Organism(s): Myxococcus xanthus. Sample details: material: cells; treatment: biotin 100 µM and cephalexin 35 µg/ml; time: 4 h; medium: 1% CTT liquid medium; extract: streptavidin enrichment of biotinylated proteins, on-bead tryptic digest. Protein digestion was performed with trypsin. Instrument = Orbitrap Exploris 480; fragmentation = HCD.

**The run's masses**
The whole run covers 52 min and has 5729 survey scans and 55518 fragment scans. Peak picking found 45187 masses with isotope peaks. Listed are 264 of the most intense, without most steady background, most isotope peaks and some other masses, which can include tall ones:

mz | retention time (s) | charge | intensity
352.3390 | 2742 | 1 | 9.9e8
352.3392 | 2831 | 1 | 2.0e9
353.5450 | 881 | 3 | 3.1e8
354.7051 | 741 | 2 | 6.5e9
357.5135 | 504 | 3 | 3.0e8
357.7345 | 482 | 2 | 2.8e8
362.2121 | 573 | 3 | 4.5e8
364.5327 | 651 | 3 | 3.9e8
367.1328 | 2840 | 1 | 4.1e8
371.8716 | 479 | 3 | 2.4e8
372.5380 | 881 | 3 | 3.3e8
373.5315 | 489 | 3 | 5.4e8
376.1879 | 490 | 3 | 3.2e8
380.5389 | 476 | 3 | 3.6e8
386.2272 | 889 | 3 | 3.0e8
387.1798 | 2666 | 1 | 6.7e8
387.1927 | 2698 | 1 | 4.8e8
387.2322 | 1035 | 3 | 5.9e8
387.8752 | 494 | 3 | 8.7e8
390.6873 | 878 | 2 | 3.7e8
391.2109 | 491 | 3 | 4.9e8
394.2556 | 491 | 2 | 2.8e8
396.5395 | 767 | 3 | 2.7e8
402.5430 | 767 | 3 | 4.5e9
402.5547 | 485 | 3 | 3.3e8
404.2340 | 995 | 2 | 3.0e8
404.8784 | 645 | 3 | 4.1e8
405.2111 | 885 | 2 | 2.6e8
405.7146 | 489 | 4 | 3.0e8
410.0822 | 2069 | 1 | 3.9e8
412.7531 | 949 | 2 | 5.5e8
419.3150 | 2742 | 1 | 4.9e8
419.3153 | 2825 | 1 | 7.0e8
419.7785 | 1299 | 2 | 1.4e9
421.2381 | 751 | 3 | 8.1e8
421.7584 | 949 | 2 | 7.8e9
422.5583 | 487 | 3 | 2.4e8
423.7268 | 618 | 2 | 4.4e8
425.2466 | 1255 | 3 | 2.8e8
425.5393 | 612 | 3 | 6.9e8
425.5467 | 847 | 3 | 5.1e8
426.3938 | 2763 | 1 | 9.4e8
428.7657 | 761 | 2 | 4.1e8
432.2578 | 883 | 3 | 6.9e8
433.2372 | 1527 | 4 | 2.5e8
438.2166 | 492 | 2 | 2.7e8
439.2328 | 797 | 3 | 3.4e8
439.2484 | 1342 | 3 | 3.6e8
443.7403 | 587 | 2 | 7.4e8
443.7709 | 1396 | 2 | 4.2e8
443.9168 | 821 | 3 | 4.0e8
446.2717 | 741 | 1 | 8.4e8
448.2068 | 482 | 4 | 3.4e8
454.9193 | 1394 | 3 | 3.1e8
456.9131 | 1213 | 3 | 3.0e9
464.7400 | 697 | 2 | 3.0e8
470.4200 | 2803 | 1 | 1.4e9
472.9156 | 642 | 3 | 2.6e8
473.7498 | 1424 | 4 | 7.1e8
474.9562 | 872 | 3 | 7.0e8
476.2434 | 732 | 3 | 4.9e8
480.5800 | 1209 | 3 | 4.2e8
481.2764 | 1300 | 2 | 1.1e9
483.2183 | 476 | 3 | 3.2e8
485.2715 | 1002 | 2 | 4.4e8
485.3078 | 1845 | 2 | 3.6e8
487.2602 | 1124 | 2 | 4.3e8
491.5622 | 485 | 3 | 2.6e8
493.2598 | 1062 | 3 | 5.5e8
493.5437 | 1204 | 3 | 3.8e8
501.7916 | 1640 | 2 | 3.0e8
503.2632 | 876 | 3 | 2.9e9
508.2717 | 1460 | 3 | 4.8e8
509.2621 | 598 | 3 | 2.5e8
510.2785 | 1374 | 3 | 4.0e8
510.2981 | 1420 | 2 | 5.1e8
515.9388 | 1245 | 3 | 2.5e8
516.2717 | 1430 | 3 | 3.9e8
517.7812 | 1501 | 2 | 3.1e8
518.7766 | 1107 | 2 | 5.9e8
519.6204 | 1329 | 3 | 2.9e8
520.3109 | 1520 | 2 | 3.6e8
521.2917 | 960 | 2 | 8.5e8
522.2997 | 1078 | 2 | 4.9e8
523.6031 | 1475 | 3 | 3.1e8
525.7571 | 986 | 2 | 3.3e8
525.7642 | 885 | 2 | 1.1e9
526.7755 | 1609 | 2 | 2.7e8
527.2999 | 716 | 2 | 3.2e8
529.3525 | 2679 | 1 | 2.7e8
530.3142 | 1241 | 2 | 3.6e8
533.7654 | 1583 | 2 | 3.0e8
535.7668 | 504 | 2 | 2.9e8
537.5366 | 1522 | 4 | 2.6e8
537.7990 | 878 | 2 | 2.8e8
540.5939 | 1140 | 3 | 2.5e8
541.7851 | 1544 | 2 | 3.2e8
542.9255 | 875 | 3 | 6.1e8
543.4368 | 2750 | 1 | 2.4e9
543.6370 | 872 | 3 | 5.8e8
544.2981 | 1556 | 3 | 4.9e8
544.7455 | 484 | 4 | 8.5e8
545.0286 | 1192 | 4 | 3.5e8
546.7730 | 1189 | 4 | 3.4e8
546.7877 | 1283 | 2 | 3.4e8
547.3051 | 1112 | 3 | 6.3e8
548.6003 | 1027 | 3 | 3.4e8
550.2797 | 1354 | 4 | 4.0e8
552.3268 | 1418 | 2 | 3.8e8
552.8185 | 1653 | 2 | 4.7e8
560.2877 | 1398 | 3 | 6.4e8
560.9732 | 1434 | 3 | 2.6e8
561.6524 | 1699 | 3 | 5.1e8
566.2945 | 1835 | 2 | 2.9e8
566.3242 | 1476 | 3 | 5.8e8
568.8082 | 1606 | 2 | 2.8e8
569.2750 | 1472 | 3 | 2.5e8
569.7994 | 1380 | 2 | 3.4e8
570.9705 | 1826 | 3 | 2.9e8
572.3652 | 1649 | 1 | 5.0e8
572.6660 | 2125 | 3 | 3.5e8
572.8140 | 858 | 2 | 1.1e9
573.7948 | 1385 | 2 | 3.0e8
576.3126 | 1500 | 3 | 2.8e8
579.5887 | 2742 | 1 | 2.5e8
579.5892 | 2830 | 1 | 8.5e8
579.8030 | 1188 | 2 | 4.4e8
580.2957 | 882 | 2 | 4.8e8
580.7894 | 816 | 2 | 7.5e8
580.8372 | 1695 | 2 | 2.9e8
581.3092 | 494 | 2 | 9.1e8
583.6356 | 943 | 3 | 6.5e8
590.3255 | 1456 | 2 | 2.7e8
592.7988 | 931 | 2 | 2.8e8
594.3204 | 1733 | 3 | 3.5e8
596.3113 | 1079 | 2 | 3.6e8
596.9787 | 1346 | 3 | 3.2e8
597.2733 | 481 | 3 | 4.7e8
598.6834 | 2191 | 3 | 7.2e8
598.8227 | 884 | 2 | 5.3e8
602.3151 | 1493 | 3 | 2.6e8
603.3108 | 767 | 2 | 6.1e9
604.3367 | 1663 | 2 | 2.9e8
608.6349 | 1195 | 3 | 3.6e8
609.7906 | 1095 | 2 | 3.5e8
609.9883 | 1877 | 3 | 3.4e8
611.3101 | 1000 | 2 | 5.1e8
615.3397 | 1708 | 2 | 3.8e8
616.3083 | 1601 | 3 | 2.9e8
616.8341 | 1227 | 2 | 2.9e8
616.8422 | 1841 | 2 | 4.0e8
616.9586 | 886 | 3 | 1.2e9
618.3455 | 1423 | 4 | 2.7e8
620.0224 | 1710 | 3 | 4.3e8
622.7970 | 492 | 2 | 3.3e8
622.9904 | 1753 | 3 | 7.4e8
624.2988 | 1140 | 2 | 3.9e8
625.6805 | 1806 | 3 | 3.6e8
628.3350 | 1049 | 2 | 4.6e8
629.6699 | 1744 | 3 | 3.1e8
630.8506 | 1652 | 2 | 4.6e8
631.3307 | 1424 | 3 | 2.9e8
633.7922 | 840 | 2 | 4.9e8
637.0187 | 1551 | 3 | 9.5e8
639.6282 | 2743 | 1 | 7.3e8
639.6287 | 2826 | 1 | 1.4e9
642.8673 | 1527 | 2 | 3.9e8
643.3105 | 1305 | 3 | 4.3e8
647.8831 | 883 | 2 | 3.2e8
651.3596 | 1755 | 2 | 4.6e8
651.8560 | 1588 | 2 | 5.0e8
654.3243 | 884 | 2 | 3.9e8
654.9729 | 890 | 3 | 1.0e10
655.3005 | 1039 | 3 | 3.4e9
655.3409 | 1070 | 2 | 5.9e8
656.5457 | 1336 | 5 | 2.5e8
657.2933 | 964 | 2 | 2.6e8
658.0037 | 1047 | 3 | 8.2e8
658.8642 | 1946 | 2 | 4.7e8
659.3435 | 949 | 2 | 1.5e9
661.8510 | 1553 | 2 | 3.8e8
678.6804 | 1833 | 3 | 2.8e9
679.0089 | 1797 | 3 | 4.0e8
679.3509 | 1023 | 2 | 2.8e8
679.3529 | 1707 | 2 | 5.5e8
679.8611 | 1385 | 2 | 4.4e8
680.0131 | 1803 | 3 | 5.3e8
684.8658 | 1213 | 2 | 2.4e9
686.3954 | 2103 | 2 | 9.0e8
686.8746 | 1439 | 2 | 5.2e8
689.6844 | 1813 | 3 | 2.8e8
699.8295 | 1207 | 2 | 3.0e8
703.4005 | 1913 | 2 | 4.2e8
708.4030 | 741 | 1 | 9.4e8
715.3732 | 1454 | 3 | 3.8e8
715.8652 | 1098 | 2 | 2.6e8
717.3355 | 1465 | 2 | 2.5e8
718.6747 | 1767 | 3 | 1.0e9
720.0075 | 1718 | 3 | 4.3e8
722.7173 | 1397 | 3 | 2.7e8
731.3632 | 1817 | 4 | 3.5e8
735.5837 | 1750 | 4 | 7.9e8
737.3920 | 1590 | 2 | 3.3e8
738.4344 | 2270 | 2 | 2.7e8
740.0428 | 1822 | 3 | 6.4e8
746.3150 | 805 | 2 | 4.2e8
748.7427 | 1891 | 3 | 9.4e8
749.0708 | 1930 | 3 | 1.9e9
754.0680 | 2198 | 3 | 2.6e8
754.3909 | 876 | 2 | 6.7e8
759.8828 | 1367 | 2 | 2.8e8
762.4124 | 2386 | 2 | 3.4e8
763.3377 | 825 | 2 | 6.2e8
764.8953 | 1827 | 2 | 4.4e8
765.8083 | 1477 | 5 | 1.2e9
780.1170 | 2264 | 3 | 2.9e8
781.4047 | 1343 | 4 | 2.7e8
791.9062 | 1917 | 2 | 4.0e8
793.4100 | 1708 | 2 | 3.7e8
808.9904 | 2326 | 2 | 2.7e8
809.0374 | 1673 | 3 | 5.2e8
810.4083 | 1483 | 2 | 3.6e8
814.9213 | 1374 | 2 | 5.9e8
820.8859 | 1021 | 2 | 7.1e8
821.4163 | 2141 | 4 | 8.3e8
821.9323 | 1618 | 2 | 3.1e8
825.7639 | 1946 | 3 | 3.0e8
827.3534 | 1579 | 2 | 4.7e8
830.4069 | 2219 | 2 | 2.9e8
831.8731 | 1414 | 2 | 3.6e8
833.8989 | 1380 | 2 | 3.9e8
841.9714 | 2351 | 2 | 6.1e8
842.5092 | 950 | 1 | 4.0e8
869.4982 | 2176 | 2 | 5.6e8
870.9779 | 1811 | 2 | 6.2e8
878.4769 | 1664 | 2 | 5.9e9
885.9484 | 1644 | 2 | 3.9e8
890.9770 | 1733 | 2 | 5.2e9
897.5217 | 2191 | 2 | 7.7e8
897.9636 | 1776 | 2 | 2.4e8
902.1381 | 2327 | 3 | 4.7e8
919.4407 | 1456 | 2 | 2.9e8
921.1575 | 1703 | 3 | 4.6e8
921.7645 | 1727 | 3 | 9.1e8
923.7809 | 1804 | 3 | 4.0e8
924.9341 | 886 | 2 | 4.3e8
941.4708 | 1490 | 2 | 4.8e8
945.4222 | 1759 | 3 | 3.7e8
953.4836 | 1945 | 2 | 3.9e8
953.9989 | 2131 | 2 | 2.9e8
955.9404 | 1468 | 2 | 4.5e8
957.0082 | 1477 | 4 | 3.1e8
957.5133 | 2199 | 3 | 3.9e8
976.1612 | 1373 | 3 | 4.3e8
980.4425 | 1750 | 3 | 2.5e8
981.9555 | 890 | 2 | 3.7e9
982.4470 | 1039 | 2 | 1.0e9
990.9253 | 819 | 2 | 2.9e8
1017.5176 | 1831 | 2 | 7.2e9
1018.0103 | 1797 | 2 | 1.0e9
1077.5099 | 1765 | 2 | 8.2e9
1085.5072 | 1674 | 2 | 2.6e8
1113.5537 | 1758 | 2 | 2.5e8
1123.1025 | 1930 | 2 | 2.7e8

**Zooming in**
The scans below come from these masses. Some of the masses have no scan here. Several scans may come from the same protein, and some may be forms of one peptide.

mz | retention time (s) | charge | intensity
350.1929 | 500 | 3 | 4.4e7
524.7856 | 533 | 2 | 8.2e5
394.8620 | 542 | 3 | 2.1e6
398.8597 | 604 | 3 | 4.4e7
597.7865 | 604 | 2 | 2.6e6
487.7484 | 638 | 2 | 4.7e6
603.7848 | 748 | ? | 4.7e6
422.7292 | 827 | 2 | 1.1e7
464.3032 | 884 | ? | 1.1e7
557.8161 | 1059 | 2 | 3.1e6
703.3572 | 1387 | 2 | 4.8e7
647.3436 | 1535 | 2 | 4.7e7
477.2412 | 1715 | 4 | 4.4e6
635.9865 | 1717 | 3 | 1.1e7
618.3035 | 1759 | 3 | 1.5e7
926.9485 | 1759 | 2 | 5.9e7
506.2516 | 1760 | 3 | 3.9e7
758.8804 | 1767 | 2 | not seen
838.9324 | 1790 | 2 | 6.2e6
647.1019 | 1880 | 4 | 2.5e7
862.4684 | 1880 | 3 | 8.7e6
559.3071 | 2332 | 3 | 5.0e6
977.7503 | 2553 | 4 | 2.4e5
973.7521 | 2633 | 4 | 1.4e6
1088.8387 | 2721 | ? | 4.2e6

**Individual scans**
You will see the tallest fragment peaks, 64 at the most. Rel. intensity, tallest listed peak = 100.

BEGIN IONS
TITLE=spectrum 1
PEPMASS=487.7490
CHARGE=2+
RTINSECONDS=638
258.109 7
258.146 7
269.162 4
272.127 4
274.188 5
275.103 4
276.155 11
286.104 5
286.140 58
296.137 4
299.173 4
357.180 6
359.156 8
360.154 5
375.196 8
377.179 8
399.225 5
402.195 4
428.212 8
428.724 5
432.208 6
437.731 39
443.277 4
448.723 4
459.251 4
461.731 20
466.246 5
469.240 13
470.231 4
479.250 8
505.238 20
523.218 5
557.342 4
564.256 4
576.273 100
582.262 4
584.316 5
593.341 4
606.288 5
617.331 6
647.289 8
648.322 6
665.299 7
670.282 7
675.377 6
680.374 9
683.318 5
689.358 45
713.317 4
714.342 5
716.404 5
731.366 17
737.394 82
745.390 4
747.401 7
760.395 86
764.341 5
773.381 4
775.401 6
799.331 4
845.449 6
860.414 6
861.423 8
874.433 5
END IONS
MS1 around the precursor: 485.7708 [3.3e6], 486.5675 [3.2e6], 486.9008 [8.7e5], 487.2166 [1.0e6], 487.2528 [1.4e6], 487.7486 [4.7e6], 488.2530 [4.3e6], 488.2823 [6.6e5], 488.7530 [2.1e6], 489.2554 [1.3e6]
Plausible peptides: {"DVAIAQSDR": "confident, 99%"}
Protein: O-methyltransferase family protein (MXAN_2296, Q1DA06)
Annotation: 377.179 (y3), 505.238 (y4), 576.273 (y5), 689.358 (y6), 760.395 (y7), 286.140 (b3), 399.225 (b4), 360.154 (y3-NH3), 258.146 (a3)

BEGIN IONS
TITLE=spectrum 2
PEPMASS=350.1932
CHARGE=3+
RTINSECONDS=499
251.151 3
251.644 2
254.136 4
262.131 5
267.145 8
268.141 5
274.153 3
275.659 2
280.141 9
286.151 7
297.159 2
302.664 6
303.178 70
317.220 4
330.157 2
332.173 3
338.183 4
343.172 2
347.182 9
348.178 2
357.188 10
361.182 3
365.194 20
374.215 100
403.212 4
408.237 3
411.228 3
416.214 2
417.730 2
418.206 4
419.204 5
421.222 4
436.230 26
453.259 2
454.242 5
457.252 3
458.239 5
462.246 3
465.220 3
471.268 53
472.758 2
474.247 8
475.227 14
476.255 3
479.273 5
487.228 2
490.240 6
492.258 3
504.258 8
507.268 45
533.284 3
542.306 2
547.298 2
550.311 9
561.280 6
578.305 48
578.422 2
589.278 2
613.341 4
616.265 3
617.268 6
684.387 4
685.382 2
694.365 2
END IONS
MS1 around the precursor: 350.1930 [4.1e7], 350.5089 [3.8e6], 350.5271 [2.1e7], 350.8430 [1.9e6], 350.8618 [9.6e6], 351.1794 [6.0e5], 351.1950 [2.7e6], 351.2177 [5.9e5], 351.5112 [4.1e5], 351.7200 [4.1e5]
Plausible peptides: {"NLHAAAPAGAR": "possible, 50%", "NIHAAAPAGAR": "possible, 50%"}
Protein: O-methyltransferase family protein (MXAN_2296, Q1DA06)
Annotation (best match): 303.178 (y3), 374.215 (y4), 471.268 (y5), 542.306 (y6), 613.341 (y7), 365.194 (b3), 436.230 (b4), 507.268 (b5), 254.136 (b5++), 578.305 (b6), 338.183 (b7++), 286.151 (y3-NH3), 357.188 (y4-NH3), 454.242 (y5-NH3), 347.182 (b3-H2O), 419.204 (b4-NH3), 490.240 (b5-NH3), 561.280 (b6-NH3), 408.237 (a4), 479.273 (a5), 550.311 (a6), 251.151 (int. LH), 280.141 (int. HAA)
Probable second peptide in the scan: AREFAGGEGR/3 at m/z 350.51, with 361.182 (y3), 418.206 (y4), 475.227 (y5), 504.258 (b4)

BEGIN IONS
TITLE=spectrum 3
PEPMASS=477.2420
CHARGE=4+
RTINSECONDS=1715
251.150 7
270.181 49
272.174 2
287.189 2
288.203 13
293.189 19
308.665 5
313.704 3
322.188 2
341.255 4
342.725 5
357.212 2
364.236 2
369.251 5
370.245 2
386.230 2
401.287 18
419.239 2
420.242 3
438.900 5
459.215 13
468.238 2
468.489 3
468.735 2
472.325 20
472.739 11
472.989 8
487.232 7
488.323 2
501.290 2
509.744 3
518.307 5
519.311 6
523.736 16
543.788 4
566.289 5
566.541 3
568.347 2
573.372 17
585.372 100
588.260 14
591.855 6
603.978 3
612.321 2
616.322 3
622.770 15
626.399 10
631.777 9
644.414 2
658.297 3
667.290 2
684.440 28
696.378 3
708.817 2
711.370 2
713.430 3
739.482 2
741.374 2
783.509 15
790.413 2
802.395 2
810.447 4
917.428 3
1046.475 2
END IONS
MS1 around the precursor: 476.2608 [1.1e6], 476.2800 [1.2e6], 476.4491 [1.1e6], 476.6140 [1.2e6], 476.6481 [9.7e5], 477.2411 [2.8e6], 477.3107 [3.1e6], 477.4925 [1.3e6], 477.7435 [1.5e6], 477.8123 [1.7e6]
Plausible peptides: {"HILHDWDEESATAILR": "confident, 99%"}
Protein: O-methyltransferase family protein (MXAN_2296, Q1DA06)
Annotation: 288.203 (y2), 401.287 (y3), 472.325 (y4), 573.372 (y5), 287.189 (y5++), 644.414 (y6), 251.150 (b2), 364.236 (b3), 501.290 (b4), 616.322 (b5), 308.665 (b5++), 802.395 (b6), 917.428 (b7), 459.215 (b7++), 1046.475 (b8), 523.736 (b8++), 588.260 (b9++), 631.777 (b10++), 667.290 (b11++), 626.399 (y6-H2O), 313.704 (y6-H2O++), 713.430 (y7-H2O), 622.770 (b10-H2O++), 658.297 (b11-H2O++), 708.817 (b12-H2O++), 472.739 (prec-H2O++++), 472.989 (prec-NH3++++), 357.212 (int. ATAI)
Probable second peptide in the scan: GLVVPSLLR/2 at m/z 477.31, with 270.181 (b3), 369.251 (b4), 488.323 (y4), 585.372 (y5), 684.440 (y6), 783.509 (y7)

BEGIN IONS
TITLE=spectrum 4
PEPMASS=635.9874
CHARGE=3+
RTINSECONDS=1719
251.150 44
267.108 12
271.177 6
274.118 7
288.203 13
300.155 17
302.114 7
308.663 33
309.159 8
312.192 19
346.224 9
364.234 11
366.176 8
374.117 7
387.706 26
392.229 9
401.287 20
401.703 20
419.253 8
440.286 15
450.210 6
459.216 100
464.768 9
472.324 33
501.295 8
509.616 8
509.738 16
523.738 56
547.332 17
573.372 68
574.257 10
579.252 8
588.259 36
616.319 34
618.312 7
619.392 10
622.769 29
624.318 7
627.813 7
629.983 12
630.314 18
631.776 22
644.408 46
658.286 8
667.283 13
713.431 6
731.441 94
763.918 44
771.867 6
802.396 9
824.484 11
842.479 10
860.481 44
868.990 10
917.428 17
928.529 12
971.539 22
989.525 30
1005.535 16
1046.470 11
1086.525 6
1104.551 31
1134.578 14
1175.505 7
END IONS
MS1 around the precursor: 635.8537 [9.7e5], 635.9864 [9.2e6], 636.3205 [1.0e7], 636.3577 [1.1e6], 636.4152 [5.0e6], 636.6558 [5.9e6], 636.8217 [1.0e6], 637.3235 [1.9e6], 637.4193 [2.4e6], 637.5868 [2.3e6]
Same neutral mass as scan 3, in a different charge state and at about the same time. Recurring here: scan 3's b8++, b9++, b10++, y2, y3, y4, y5 and y6.
Plausible peptides: {"HILHDWDEESATAILR": "confident, 99%"}
Protein: O-methyltransferase family protein (MXAN_2296, Q1DA06)
Annotation: 288.203 (y2), 401.287 (y3), 472.324 (y4), 573.372 (y5), 644.408 (y6), 731.441 (y7), 860.481 (y8), 989.525 (y9), 1104.551 (y10), 771.867 (y13++), 251.150 (b2), 364.234 (b3), 501.295 (b4), 616.319 (b5), 308.663 (b5++), 802.396 (b6), 401.703 (b6++), 917.428 (b7), 459.216 (b7++), 1046.470 (b8), 523.738 (b8++), 1175.505 (b9), 588.259 (b9++), 631.776 (b10++), 271.177 (y2-NH3), 713.431 (y7-H2O), 842.479 (y8-H2O), 346.224 (b3-H2O), 450.210 (b7-H2O++), 579.252 (b9-H2O++), 622.769 (b10-H2O++), 658.286 (b11-H2O++), 629.983 (prec-H2O+++), 630.314 (prec-NH3+++), 274.118 (int. DW-CO), 302.114 (int. DW), 366.176 (int. LHD), 374.117 (int. DEE)

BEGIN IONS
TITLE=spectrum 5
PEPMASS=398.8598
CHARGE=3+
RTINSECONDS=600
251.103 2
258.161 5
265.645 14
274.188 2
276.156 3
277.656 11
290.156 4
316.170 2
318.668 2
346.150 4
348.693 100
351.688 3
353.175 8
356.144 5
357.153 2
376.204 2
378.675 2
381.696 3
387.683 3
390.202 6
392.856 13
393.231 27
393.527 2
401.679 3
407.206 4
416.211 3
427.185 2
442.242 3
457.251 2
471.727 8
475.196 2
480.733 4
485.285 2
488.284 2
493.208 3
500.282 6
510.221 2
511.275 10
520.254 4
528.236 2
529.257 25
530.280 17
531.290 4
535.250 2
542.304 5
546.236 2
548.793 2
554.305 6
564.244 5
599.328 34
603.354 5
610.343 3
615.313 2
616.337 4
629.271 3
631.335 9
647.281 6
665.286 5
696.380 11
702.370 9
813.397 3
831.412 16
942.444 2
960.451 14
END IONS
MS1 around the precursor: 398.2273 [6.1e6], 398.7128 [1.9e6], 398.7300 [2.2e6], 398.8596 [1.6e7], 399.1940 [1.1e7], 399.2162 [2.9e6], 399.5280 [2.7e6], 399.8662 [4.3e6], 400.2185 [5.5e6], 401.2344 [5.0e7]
Plausible peptides: {"HPEEATHFAR": "confident, 99%"}
Protein: O-methyltransferase family protein (MXAN_2296, Q1DA06)
Annotation: 393.231 (y3), 530.280 (y4), 265.645 (y4++), 631.335 (y5), 316.170 (y5++), 702.370 (y6), 351.688 (y6++), 831.412 (y7), 416.211 (y7++), 960.451 (y8), 480.733 (y8++), 529.257 (y9++), 353.175 (y9+++), 493.208 (b4), 564.244 (b5), 665.286 (b6), 401.679 (b7++), 376.204 (y3-NH3), 813.397 (y7-H2O), 407.206 (y7-H2O++), 942.444 (y8-H2O), 471.727 (y8-H2O++), 520.254 (y9-H2O++), 346.150 (b3-H2O), 475.196 (b4-H2O), 546.236 (b5-H2O), 647.281 (b6-H2O), 392.856 (prec-H2O+++), 356.144 (int. PEE), 427.185 (int. PEEA)
Probable second peptide in the scan: VPGGPNVR/2 at m/z 398.23, with 274.188 (y2), 485.285 (y4), 542.304 (y5), 599.328 (y6), 696.380 (y7)

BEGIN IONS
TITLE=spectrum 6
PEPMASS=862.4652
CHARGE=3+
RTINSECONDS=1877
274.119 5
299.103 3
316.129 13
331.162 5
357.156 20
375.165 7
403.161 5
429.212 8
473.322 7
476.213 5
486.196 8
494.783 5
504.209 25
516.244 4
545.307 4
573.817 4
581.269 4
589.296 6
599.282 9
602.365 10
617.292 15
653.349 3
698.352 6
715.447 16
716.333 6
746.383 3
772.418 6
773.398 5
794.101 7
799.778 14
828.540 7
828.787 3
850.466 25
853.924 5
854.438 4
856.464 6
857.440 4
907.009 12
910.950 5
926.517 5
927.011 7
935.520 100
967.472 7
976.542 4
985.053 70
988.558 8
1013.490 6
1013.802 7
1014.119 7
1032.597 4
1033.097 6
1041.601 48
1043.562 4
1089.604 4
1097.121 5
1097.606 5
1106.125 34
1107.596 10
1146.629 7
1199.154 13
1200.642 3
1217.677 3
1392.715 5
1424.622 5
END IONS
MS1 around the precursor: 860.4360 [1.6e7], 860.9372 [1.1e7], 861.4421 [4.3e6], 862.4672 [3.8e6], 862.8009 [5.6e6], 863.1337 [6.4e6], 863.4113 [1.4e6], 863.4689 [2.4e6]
Plausible peptides: {"TSWELVGIRPTQAGTC(+57.02)IIEAVKR": "confident, 99%"}
Protein: O-methyltransferase family protein (MXAN_2296, Q1DA06)
Annotation: 473.322 (y4), 602.365 (y5), 715.447 (y6), 828.540 (y7), 988.558 (y8), 494.783 (y8++), 1089.604 (y9), 545.307 (y9++), 1146.629 (y10), 573.817 (y10++), 1217.677 (y11), 772.418 (y14++), 850.466 (y15++), 907.009 (y16++), 935.520 (y17++), 985.053 (y18++), 1041.601 (y19++), 1106.125 (y20++), 1199.154 (y21++), 799.778 (y21+++), 828.787 (y22+++), 375.165 (b3), 504.209 (b4), 617.292 (b5), 1200.642 (y11-NH3), 926.517 (y17-H2O++), 927.011 (y17-NH3++), 976.542 (y18-NH3++), 1032.597 (y19-H2O++), 1033.097 (y19-NH3++), 1097.121 (y20-H2O++), 1097.606 (y20-NH3++), 357.156 (b3-H2O), 486.196 (b4-H2O), 599.282 (b5-H2O), 698.352 (b6-H2O), 476.213 (a4), 589.296 (a5), 856.464 (prec-H2O+++), 274.119 (int. SW), 316.129 (int. WE), 403.161 (int. SWE), 429.212 (int. WEL), 516.244 (int. SWEL)

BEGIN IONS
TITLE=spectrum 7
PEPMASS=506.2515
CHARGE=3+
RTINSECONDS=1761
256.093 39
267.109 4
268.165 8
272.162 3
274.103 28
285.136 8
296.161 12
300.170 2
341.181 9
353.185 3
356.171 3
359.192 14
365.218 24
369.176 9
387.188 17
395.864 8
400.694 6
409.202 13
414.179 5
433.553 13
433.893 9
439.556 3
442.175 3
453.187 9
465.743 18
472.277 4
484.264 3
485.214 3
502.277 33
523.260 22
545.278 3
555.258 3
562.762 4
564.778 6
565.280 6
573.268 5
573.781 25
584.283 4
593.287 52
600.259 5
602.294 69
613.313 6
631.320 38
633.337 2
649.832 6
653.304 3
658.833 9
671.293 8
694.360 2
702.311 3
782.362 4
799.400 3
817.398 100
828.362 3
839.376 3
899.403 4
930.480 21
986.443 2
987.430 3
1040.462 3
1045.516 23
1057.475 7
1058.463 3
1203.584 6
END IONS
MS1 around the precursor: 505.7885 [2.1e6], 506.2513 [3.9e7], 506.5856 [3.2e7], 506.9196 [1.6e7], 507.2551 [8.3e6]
Plausible peptides: {"EALGTDIWEHFAK": "confident, 99%"}
Protein: O-methyltransferase family protein (MXAN_2296, Q1DA06)
Annotation: 365.218 (y3), 502.277 (y4), 631.320 (y5), 817.398 (y6), 409.202 (y6++), 930.480 (y7), 465.743 (y7++), 1045.516 (y8), 523.260 (y8++), 573.781 (y9++), 1203.584 (y10), 602.294 (y10++), 658.833 (y11++), 439.556 (y11+++), 694.360 (y12++), 484.264 (y4-H2O), 613.313 (y5-H2O), 400.694 (y6-NH3++), 564.778 (y9-H2O++), 593.287 (y10-H2O++), 649.832 (y11-H2O++), 296.161 (b3-H2O), 353.185 (b4-H2O), 256.093 (int. GTD-H2O), 267.109 (int. EH), 272.162 (int. LGT), 274.103 (int. GTD), 285.136 (int. HF), 300.170 (int. IW), 356.171 (int. HFA), 387.188 (int. LGTD), 414.179 (int. EHF), 453.187 (int. WEH), 485.214 (int. EHFA), 600.259 (int. WEHF), 565.280 (y9-H2O++ isotope)

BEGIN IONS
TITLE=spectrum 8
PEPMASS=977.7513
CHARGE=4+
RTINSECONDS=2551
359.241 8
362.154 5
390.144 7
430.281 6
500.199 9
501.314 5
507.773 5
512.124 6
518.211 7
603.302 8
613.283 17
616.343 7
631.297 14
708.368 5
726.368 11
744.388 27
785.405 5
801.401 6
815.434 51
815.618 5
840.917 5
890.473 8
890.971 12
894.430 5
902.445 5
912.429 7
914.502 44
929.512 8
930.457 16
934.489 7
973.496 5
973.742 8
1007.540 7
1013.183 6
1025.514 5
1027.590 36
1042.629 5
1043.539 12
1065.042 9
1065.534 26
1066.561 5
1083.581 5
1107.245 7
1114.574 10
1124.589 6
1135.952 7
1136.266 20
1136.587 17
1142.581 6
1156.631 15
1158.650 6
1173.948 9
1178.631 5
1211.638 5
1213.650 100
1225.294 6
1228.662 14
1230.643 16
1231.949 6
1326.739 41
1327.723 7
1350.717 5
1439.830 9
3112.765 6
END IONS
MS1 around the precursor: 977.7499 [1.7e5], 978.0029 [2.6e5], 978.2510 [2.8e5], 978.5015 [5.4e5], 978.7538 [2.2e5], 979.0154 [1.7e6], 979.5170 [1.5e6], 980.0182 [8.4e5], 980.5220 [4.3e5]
Plausible peptides: {"AM(+15.99)GNLSALVAHELTQQVDFSPFAHVADIGGSQGALLAR": "probable, 90%"}
Protein: O-methyltransferase family protein (MXAN_2296, Q1DA06)
Annotation: 359.241 (y3), 929.512 (y10), 1228.662 (y13), 1327.723 (y14), 1007.540 (y20++), 1065.042 (y21++), 1114.574 (y22++), 1211.638 (y35+++), 1230.643 (y36+++), 390.144 (b4), 840.917 (b16++), 890.473 (b17++), 973.496 (prec-NH3++++), 890.971 (b17++ isotope), 973.742 (prec-NH3++++ isotope)

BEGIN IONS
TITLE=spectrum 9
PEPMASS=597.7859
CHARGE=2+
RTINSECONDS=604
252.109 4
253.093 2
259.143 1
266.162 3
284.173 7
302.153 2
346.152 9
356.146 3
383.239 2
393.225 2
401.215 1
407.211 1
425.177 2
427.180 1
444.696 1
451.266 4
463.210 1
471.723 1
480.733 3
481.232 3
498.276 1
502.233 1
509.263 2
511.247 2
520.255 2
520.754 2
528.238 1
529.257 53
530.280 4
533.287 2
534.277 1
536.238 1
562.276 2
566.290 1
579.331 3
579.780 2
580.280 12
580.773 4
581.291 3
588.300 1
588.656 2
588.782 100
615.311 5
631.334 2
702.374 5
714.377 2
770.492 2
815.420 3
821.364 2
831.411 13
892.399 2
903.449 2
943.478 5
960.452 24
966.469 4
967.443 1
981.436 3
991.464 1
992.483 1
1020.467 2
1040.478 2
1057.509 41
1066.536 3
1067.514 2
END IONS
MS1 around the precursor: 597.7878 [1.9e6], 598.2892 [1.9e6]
The same neutral mass as scan 5, at another charge and at about the same time. Shared peaks include that scan's y3, y4, y5, y6, y7, y8, y8++ and y9++.
Plausible peptides: {"HPEEATHFAR": "confident, 99%"}
Protein: O-methyltransferase family protein (MXAN_2296, Q1DA06)
Annotation: 393.225 (y3), 530.280 (y4), 631.334 (y5), 702.374 (y6), 831.411 (y7), 960.452 (y8), 480.733 (y8++), 1057.509 (y9), 529.257 (y9++), 1020.467 (b9), 407.211 (y7-H2O++), 471.723 (y8-H2O++), 1040.478 (y9-NH3), 520.255 (y9-H2O++), 346.152 (b3-H2O), 588.782 (prec-H2O++), 356.146 (int. PEE), 427.180 (int. PEEA), 481.232 (y8++ isotope), 520.754 (y9-H2O++ isotope)

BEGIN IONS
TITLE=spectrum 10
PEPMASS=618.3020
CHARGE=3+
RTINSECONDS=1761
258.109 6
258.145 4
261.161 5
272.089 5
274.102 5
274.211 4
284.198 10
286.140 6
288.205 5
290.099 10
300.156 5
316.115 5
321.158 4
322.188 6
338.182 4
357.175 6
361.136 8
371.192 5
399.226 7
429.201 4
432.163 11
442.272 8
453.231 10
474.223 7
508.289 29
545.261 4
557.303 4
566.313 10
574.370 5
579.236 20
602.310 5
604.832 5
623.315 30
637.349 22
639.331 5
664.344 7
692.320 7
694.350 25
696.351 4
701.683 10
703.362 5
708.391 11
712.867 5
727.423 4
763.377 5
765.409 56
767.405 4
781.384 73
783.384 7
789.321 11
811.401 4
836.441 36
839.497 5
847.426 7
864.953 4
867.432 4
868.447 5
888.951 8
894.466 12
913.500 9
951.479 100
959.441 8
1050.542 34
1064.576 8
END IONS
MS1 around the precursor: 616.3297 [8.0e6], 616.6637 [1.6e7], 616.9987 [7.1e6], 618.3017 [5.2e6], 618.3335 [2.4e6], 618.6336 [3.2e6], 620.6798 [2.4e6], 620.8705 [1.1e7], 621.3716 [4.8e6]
Plausible peptides: {"SSDALADELGISADGLYR": "confident, 99%"}
Protein: O-methyltransferase family protein (MXAN_2296, Q1DA06)
Annotation: 338.182 (y2), 508.289 (y4), 623.315 (y5), 694.350 (y6), 781.384 (y7), 894.466 (y8), 951.479 (y9), 1064.576 (y10), 290.099 (b3), 361.136 (b4), 474.223 (b5), 545.261 (b6), 789.321 (b8), 959.441 (b10), 321.158 (y2-NH3), 763.377 (y7-H2O), 272.089 (b3-H2O), 258.145 (int. GIS), 274.102 (int. SDA), 284.198 (int. LGI), 286.140 (int. DGL), 300.156 (int. DAL), 316.115 (int. ADE), 357.175 (int. ADGL), 371.192 (int. DALA), 429.201 (int. LADE)

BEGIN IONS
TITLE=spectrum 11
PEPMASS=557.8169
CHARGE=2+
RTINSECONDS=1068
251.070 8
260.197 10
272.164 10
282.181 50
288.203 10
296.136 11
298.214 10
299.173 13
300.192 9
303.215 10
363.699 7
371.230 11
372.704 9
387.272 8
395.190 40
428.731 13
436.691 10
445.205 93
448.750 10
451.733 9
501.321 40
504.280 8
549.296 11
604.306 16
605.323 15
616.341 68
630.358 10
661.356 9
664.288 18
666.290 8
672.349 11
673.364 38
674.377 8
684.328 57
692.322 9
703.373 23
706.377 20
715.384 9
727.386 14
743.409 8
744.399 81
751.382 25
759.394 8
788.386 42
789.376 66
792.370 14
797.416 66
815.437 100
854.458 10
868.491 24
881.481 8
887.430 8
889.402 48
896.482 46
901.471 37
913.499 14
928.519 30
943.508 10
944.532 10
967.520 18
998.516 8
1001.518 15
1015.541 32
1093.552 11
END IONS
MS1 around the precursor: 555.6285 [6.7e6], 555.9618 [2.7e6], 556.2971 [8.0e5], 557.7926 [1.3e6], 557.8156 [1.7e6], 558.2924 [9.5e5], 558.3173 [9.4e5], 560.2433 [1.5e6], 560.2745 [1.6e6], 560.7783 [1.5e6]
Plausible peptides: {"VSLAQDGGVLR": "confident, 99%"}
Protein: Tol-Pal system protein TolB (tolB, Q84FF7)
Annotation: 288.203 (y2), 387.272 (y3), 501.321 (y5), 616.341 (y6), 744.399 (y7), 372.704 (y7++), 815.437 (y8), 928.519 (y9), 1015.541 (y10), 300.192 (b3), 371.230 (b4), 363.699 (y7-H2O++), 998.516 (y10-NH3), 282.181 (b3-H2O), 549.296 (prec-NH3++)

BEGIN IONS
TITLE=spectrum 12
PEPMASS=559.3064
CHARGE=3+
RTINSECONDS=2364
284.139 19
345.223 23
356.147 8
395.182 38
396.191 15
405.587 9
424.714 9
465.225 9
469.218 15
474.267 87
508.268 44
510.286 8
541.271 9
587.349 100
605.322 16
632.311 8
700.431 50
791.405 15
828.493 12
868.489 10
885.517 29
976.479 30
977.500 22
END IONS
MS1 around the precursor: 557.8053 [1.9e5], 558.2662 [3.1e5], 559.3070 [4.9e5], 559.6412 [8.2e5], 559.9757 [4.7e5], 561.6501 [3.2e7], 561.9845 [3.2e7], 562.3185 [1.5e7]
Plausible peptides: {"AHWLPWGQLIEAVR": "confident, 99%"}
Protein: O-methyltransferase family protein (MXAN_2296, Q1DA06)
Annotation: 345.223 (y3), 474.267 (y4), 587.349 (y5), 700.431 (y6), 828.493 (y7), 885.517 (y8), 395.182 (b3), 508.268 (b4), 605.322 (b5), 791.405 (b6), 424.714 (b7++), 976.479 (b8), 868.489 (y8-NH3), 284.139 (int. PW), 469.218 (int. PWGQ)

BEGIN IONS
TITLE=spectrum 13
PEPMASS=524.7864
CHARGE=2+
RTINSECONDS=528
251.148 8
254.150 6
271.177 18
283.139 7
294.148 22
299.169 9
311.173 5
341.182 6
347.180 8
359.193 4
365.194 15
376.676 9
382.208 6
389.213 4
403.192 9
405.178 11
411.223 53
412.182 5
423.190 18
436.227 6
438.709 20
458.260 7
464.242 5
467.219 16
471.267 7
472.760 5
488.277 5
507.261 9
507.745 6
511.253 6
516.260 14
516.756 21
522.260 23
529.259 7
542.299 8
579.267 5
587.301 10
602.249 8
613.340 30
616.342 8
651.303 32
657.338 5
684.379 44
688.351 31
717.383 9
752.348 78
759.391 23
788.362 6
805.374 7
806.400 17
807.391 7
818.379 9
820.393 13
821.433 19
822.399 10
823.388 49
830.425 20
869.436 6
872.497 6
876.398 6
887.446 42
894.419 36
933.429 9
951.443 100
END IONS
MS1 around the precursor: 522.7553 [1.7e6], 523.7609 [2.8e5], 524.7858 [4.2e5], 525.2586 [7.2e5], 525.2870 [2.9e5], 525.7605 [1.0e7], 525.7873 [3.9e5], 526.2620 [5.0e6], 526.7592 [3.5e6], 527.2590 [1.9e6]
Plausible peptides: {"NLHAAAPAGAR": "possible, 50%", "NIHAAAPAGAR": "possible, 50%"}
Protein: O-methyltransferase family protein (MXAN_2296, Q1DA06)
Annotation (best match): 471.267 (y5), 542.299 (y6), 613.340 (y7), 684.379 (y8), 821.433 (y9), 411.223 (y9++), 365.194 (b3), 436.227 (b4), 507.261 (b5), 347.180 (b3-H2O), 657.338 (b7-H2O)
Probable second peptide in the scan: VGAATEVEM(+15.99)K/2 at m/z 525.76, with 294.148 (y2), 299.169 (b4), 423.190 (y3), 522.260 (y4), 529.259 (b6), 651.303 (y5), 752.348 (y6), 823.388 (y7), 894.419 (y8), 951.443 (y9)

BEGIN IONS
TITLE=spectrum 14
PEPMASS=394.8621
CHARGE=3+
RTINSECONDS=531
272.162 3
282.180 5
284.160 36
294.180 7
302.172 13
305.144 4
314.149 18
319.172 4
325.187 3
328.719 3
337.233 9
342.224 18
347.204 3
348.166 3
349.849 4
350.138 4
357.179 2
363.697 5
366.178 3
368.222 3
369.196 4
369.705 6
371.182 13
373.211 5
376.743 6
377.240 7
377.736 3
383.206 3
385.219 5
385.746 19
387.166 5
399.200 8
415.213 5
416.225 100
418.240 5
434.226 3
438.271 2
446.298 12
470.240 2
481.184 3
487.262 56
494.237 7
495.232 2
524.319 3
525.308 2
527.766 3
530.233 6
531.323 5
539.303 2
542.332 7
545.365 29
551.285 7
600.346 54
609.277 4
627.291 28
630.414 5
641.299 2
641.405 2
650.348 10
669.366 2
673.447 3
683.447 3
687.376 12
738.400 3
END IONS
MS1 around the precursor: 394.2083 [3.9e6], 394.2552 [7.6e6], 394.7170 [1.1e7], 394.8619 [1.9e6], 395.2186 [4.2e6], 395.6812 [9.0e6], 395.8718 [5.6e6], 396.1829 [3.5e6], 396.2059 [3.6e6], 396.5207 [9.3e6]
Plausible peptides: {"APM(+15.99)EAQGLHGR": "probable, 85%"}
Protein: O-methyltransferase family protein (MXAN_2296, Q1DA06)
Annotation: 369.196 (y3), 539.303 (y5), 738.400 (y7), 369.705 (y7++), 434.226 (y8++), 371.182 (y10+++)
Probable second peptide in the scan: TSLAPGSR/2 at m/z 394.72, with 302.172 (b3), 319.172 (y3), 373.211 (b4), 416.225 (y4), 487.262 (y5), 600.346 (y6), 687.376 (y7)

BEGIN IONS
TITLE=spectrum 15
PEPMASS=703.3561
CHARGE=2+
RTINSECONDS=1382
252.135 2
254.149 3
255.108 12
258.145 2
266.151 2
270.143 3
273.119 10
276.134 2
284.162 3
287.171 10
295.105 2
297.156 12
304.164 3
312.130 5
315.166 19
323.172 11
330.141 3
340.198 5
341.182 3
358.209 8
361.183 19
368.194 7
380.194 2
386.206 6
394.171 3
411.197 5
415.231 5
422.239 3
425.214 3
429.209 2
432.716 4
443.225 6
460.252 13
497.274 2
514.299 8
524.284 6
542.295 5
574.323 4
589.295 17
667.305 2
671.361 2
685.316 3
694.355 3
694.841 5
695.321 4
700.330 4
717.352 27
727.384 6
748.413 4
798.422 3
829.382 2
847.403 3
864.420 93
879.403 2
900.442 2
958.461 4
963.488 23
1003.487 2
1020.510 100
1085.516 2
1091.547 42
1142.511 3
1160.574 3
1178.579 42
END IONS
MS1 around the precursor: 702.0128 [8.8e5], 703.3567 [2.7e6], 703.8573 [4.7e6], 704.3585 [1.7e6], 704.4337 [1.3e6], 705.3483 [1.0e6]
Plausible peptides: {"GGISAGVFQEVGER": "confident, 99%"}
Protein: O-methyltransferase family protein (MXAN_2296, Q1DA06)
Annotation: 304.164 (y2), 361.183 (y3), 460.252 (y4), 589.295 (y5), 717.352 (y6), 864.420 (y7), 432.716 (y7++), 963.488 (y8), 1020.510 (y9), 1091.547 (y10), 1178.579 (y11), 315.166 (b4), 386.206 (b5), 443.225 (b6), 542.295 (b7), 700.330 (y6-NH3), 1003.487 (y9-NH3), 1160.574 (y11-H2O), 297.156 (b4-H2O), 368.194 (b5-H2O), 425.214 (b6-H2O), 524.284 (b7-H2O), 1085.516 (b12-NH3), 287.171 (a4), 358.209 (a5), 415.231 (a6), 514.299 (a7), 694.355 (prec-H2O++), 694.841 (prec-NH3++), 258.145 (int. GIS), 276.134 (int. FQ)

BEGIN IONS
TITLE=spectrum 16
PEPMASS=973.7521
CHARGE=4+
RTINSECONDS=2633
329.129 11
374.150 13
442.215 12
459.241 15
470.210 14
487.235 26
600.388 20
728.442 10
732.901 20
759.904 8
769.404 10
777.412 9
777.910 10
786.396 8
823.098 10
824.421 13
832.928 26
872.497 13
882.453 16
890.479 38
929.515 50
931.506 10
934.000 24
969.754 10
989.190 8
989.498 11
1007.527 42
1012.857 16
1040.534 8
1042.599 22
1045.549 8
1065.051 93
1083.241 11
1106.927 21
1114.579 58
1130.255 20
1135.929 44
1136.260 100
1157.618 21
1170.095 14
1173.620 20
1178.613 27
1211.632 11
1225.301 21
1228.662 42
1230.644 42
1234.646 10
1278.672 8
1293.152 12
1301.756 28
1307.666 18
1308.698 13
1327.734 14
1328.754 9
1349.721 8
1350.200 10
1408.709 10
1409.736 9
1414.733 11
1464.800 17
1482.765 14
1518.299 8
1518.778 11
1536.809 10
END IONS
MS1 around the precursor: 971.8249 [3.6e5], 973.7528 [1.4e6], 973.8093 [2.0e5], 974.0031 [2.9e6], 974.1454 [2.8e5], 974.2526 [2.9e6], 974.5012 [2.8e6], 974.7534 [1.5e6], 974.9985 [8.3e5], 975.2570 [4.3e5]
Compared with scan 8, the neutral mass is about 16.00 Da lighter. Recurring here: scan 8's y10, y13, y14, y20++, y21++, y22++, y35+++ and y36+++. Shifted by that mass, divided by the ion's charge: scan 8's b4 to 374.150, b16++ to 832.928.
Plausible peptides: {"AMGNLSALVAHELTQQVDFSPFAHVADIGGSQGALLAR": "confident, 99%"}
Protein: O-methyltransferase family protein (MXAN_2296, Q1DA06)
Annotation: 600.388 (y6), 728.442 (y7), 872.497 (y9), 929.515 (y10), 1042.599 (y11), 1157.618 (y12), 1228.662 (y13), 1327.734 (y14), 1464.800 (y15), 732.901 (y15++), 890.479 (y18++), 934.000 (y19++), 1007.527 (y20++), 1065.051 (y21++), 1114.579 (y22++), 1178.613 (y23++), 1293.152 (y25++), 1349.721 (y26++), 1482.765 (y28++), 1518.299 (y29++), 1045.549 (y30+++), 1083.241 (y31+++), 1106.927 (y32+++), 1135.929 (y33+++), 1173.620 (y34+++), 1211.632 (y35+++), 1230.644 (y36+++), 374.150 (b4), 487.235 (b5), 1307.666 (b13), 1408.709 (b14), 1536.809 (b15), 832.928 (b16++), 882.453 (b17++), 470.210 (b5-NH3), 1518.778 (b15-H2O), 759.904 (b15-H2O++), 824.421 (b16-NH3++), 1170.095 (b22-H2O++), 459.241 (a5), 1136.260 (y33+++ isotope)

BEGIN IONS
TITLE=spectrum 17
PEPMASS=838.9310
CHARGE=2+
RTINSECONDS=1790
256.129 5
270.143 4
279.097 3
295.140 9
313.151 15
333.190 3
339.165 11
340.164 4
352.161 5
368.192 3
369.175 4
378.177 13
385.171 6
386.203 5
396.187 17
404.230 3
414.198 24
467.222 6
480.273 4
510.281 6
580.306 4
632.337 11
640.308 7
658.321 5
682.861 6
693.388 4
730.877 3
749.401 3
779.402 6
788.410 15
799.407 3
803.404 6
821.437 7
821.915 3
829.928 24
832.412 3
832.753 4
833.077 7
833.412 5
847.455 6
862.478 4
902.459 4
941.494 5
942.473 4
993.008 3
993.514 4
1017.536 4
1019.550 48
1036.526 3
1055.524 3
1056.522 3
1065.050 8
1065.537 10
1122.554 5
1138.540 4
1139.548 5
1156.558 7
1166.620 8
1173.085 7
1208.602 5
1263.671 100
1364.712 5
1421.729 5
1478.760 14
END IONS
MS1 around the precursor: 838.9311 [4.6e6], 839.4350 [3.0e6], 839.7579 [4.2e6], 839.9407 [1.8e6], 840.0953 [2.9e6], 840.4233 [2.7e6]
Plausible peptides: {"TPGGTPFPTQLLYER": "probable, 90%"}
Protein: O-methyltransferase family protein (MXAN_2296, Q1DA06)
Annotation: 467.222 (y3), 580.306 (y4), 693.388 (y5), 821.437 (y6), 1019.550 (y8), 510.281 (y8++), 1166.620 (y9), 1263.671 (y10), 632.337 (y10++), 1364.712 (y11), 682.861 (y11++), 1421.729 (y12), 1478.760 (y13), 788.410 (y14++), 256.129 (b3), 313.151 (b4), 414.198 (b5), 658.321 (b7), 730.877 (y13-H2O++), 779.402 (y14-H2O++), 295.140 (b4-H2O), 396.187 (b5-H2O), 640.308 (b7-H2O), 386.203 (a5), 829.928 (prec-H2O++)

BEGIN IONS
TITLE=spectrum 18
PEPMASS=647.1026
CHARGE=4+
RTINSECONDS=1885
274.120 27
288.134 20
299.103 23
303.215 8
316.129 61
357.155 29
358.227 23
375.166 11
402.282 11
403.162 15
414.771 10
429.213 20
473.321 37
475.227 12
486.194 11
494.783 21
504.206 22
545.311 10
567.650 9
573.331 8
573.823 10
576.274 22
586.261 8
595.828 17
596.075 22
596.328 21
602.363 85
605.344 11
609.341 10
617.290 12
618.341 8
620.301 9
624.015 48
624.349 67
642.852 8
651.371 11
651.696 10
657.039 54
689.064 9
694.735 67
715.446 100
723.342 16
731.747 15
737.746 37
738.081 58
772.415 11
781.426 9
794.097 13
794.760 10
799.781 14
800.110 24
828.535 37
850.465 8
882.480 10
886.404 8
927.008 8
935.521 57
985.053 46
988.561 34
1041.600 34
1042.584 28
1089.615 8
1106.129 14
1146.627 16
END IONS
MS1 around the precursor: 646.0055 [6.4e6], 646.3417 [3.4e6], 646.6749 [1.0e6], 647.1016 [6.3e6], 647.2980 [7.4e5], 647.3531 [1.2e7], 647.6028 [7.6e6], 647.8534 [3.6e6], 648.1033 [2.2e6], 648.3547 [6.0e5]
Same neutral mass as scan 6, in a different charge state and at about the same time. Recurring here: that scan's y10++, y14++, y15++, y17++, y18++, y19++, y20++ and y21+++.
Plausible peptides: {"TSWELVGIRPTQAGTC(+57.02)IIEAVKR": "confident, 99%"}
Protein: O-methyltransferase family protein (MXAN_2296, Q1DA06)
Annotation: 303.215 (y2), 402.282 (y3), 473.321 (y4), 602.363 (y5), 715.446 (y6), 358.227 (y6++), 828.535 (y7), 414.771 (y7++), 988.561 (y8), 494.783 (y8++), 1089.615 (y9), 545.311 (y9++), 1146.627 (y10), 573.823 (y10++), 609.341 (y11++), 772.415 (y14++), 850.465 (y15++), 935.521 (y17++), 624.015 (y17+++), 985.053 (y18++), 657.039 (y18+++), 1041.600 (y19++), 694.735 (y19+++), 1106.129 (y20++), 737.746 (y20+++), 799.781 (y21+++), 375.166 (b3), 504.206 (b4), 617.290 (b5), 1042.584 (b9), 927.008 (y17-NH3++), 357.155 (b3-H2O), 486.194 (b4-H2O), 642.852 (prec-NH3++++), 274.120 (int. SW), 288.134 (int. WE-CO), 316.129 (int. WE), 403.162 (int. SWE), 429.213 (int. WEL), 624.349 (y17+++ isotope), 738.081 (y20+++ isotope), 800.110 (y21+++ isotope)
Probable second peptide in the scan: TYFNELPGMYFTGDGAR/3 at m/z 646.96, with 475.227 (y5), 576.274 (y6), 723.342 (y7), 886.404 (y8)

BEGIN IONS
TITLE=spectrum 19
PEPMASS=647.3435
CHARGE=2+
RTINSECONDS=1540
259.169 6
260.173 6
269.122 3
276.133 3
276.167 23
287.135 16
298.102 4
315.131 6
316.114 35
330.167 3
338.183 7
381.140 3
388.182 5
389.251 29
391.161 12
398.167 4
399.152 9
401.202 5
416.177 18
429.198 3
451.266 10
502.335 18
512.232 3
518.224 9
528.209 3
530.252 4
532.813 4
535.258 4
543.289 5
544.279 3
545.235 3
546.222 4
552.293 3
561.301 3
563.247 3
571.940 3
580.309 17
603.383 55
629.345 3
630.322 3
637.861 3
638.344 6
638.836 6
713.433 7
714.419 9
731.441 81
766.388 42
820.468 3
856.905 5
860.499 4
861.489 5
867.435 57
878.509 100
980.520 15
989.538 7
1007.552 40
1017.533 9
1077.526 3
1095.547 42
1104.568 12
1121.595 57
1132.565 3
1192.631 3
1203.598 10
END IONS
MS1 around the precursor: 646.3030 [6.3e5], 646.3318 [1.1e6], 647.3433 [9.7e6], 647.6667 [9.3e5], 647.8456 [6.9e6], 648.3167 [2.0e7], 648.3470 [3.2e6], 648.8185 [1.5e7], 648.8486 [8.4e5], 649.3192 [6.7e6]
Plausible peptides: {"TANEFQTLLTR": "confident, 99%"}
Protein: O-methyltransferase family protein (MXAN_2296, Q1DA06)
Annotation: 276.167 (y2), 389.251 (y3), 502.335 (y4), 603.383 (y5), 731.441 (y6), 878.509 (y7), 1007.552 (y8), 1121.595 (y9), 561.301 (y9++), 1192.631 (y10), 287.135 (b3), 416.177 (b4), 563.247 (b5), 713.433 (y6-H2O), 714.419 (y6-NH3), 860.499 (y7-H2O), 861.489 (y7-NH3), 989.538 (y8-H2O), 1104.568 (y9-NH3), 552.293 (y9-H2O++), 269.122 (b3-H2O), 398.167 (b4-H2O), 399.152 (b4-NH3), 545.235 (b5-H2O), 546.222 (b5-NH3), 388.182 (a4), 638.344 (prec-H2O++), 638.836 (prec-NH3++), 276.133 (int. FQ), 315.131 (int. ANE), 391.161 (int. NEF)
Probable second peptide in the scan: AEDLTWELYR/2 at m/z 648.32, with 316.114 (b3), 338.183 (y2), 429.198 (b4), 451.266 (y3), 580.309 (y4), 766.388 (y5), 867.435 (y6), 980.520 (y7), 1095.547 (y8)

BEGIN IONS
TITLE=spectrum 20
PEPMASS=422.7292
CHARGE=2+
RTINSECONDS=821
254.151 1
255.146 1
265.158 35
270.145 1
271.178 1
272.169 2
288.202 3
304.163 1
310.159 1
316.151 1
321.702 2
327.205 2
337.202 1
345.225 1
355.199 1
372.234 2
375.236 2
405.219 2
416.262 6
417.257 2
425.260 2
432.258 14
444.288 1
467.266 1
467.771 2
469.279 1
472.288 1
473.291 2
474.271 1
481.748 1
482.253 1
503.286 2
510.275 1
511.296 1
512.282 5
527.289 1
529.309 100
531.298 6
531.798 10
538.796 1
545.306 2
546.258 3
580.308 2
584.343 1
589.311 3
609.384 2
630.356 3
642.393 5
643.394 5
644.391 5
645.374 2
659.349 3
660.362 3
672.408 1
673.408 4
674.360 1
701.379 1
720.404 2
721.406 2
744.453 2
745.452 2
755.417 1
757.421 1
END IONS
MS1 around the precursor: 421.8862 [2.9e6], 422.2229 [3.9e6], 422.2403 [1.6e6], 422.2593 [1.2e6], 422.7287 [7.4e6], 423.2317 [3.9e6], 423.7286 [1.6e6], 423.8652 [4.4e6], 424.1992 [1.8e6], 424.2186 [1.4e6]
Plausible peptides: {"SDIPGSLR": "confident, 99%"}
Protein: O-methyltransferase family protein (MXAN_2296, Q1DA06)
Annotation: 288.202 (y2), 375.236 (y3), 432.258 (y4), 529.309 (y5), 265.158 (y5++), 642.393 (y6), 321.702 (y6++), 757.421 (y7), 316.151 (b3), 271.178 (y2-NH3), 511.296 (y5-H2O), 512.282 (y5-NH3), 355.199 (int. IPGS)

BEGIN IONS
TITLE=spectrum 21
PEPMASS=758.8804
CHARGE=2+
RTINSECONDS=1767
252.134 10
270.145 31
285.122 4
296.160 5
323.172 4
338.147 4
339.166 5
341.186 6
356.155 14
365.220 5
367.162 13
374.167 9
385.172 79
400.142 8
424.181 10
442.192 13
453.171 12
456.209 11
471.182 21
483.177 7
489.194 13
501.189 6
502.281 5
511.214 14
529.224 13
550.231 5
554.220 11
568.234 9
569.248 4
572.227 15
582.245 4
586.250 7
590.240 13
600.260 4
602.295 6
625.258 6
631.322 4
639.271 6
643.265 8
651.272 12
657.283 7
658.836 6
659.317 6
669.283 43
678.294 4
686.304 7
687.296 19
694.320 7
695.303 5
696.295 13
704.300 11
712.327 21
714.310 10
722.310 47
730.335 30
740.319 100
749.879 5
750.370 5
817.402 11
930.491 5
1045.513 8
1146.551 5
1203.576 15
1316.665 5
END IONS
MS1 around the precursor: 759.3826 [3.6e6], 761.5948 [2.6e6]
The same neutral mass as scan 7, in a different charge state and at about the same time. The peaks in common include scan 7's y4, y5, y6, y7, y8, y10, y10++ and y11++.
Plausible peptides: {"EALGTDIWEHFAK": "probable, 90%"}
Protein: O-methyltransferase family protein (MXAN_2296, Q1DA06)
Annotation: 365.220 (y3), 502.281 (y4), 631.322 (y5), 817.402 (y6), 930.491 (y7), 1045.513 (y8), 1146.551 (y9), 1203.576 (y10), 602.295 (y10++), 1316.665 (y11), 658.836 (y11++), 296.160 (b3-H2O), 749.879 (prec-H2O++), 750.370 (prec-NH3++)

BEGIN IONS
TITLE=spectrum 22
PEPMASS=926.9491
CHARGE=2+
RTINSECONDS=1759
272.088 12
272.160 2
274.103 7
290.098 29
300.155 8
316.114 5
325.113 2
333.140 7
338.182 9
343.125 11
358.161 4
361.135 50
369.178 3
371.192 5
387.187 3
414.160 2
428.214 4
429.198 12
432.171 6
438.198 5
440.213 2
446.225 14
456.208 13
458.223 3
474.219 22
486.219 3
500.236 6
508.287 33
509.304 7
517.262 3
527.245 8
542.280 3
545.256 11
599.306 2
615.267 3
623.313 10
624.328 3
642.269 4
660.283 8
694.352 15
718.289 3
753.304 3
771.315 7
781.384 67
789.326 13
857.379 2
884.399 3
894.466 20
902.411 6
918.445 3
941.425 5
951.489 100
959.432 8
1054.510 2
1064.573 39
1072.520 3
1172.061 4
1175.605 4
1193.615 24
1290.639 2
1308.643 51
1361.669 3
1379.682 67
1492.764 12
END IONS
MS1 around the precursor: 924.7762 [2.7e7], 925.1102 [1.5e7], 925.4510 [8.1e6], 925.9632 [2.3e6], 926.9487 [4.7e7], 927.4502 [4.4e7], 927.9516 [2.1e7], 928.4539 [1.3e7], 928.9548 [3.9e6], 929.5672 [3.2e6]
The same neutral mass as scan 10, at another charge and at about the same time. Shared peaks include scan 10's y2, y4, y5, y6, y7, y8, y9 and y10.
Plausible peptides: {"SSDALADELGISADGLYR": "confident, 99%"}
Protein: O-methyltransferase family protein (MXAN_2296, Q1DA06)
Annotation: 338.182 (y2), 508.287 (y4), 623.313 (y5), 694.352 (y6), 781.384 (y7), 894.466 (y8), 951.489 (y9), 1064.573 (y10), 1193.615 (y11), 1308.643 (y12), 1379.682 (y13), 1492.764 (y14), 290.098 (b3), 361.135 (b4), 474.219 (b5), 545.256 (b6), 660.283 (b7), 789.326 (b8), 902.411 (b9), 959.432 (b10), 1072.520 (b11), 1175.605 (y11-H2O), 1290.639 (y12-H2O), 1361.669 (y13-H2O), 272.088 (b3-H2O), 343.125 (b4-H2O), 456.208 (b5-H2O), 527.245 (b6-H2O), 642.269 (b7-H2O), 771.315 (b8-H2O), 884.399 (b9-H2O), 941.425 (b10-H2O), 1054.510 (b11-H2O), 333.140 (a4), 446.225 (a5), 517.262 (a6), 272.160 (int. ISA), 274.103 (int. SDA), 300.155 (int. DAL), 316.114 (int. ADE), 358.161 (int. DEL), 371.192 (int. DALA), 387.187 (int. SDAL), 429.198 (int. LADE)

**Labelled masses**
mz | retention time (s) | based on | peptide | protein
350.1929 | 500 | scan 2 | NLHAAAPAGAR (I or L uncertain) | O-methyltransferase family protein (Q1DA06)
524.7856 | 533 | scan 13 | NLHAAAPAGAR (I or L uncertain) | O-methyltransferase family protein (Q1DA06)
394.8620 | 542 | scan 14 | APM(+15.99)EAQGLHGR | O-methyltransferase family protein (Q1DA06)
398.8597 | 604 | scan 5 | HPEEATHFAR | O-methyltransferase family protein (Q1DA06)
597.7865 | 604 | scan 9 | HPEEATHFAR | O-methyltransferase family protein (Q1DA06)
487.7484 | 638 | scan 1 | DVAIAQSDR | O-methyltransferase family protein (Q1DA06)
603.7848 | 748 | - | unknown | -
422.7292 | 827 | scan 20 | SDIPGSLR | O-methyltransferase family protein (Q1DA06)
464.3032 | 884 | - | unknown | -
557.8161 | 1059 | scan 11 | VSLAQDGGVLR | tolB
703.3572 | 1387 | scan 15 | GGISAGVFQEVGER | O-methyltransferase family protein (Q1DA06)
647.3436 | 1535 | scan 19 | TANEFQTLLTR | O-methyltransferase family protein (Q1DA06)
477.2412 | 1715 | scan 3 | HILHDWDEESATAILR | O-methyltransferase family protein (Q1DA06)
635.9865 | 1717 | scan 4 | HILHDWDEESATAILR | O-methyltransferase family protein (Q1DA06)
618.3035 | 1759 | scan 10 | SSDALADELGISADGLYR | O-methyltransferase family protein (Q1DA06)
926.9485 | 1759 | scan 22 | SSDALADELGISADGLYR | O-methyltransferase family protein (Q1DA06)
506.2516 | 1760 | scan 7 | EALGTDIWEHFAK | O-methyltransferase family protein (Q1DA06)
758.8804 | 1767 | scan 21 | EALGTDIWEHFAK | O-methyltransferase family protein (Q1DA06)
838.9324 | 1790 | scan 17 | TPGGTPFPTQLLYER | O-methyltransferase family protein (Q1DA06)
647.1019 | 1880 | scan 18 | TSWELVGIRPTQAGTC(+57.02)IIEAVKR | O-methyltransferase family protein (Q1DA06)
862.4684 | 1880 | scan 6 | TSWELVGIRPTQAGTC(+57.02)IIEAVKR | O-methyltransferase family protein (Q1DA06)
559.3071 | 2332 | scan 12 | AHWLPWGQLIEAVR | O-methyltransferase family protein (Q1DA06)
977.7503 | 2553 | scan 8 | AM(+15.99)GNLSALVAHELTQQVDFSPFAHVADIGGSQGALLAR | O-methyltransferase family protein (Q1DA06)
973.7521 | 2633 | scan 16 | AMGNLSALVAHELTQQVDFSPFAHVADIGGSQGALLAR | O-methyltransferase family protein (Q1DA06)
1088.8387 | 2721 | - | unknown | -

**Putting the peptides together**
- Scans 1, 2, 3, 4, 5, 6, 7, 8, 9, 10, 12, 13, 14, 15, 16, 17, 18, 19, 20, 21 and 22: 14 peptides of O-methyltransferase family protein (MXAN_2296, Q1DA06). These scans cover residues 4-18, 46-63, 67-80, 93-123, 131-191, 215-225, 248-274 and 308-341 of its 341 residues.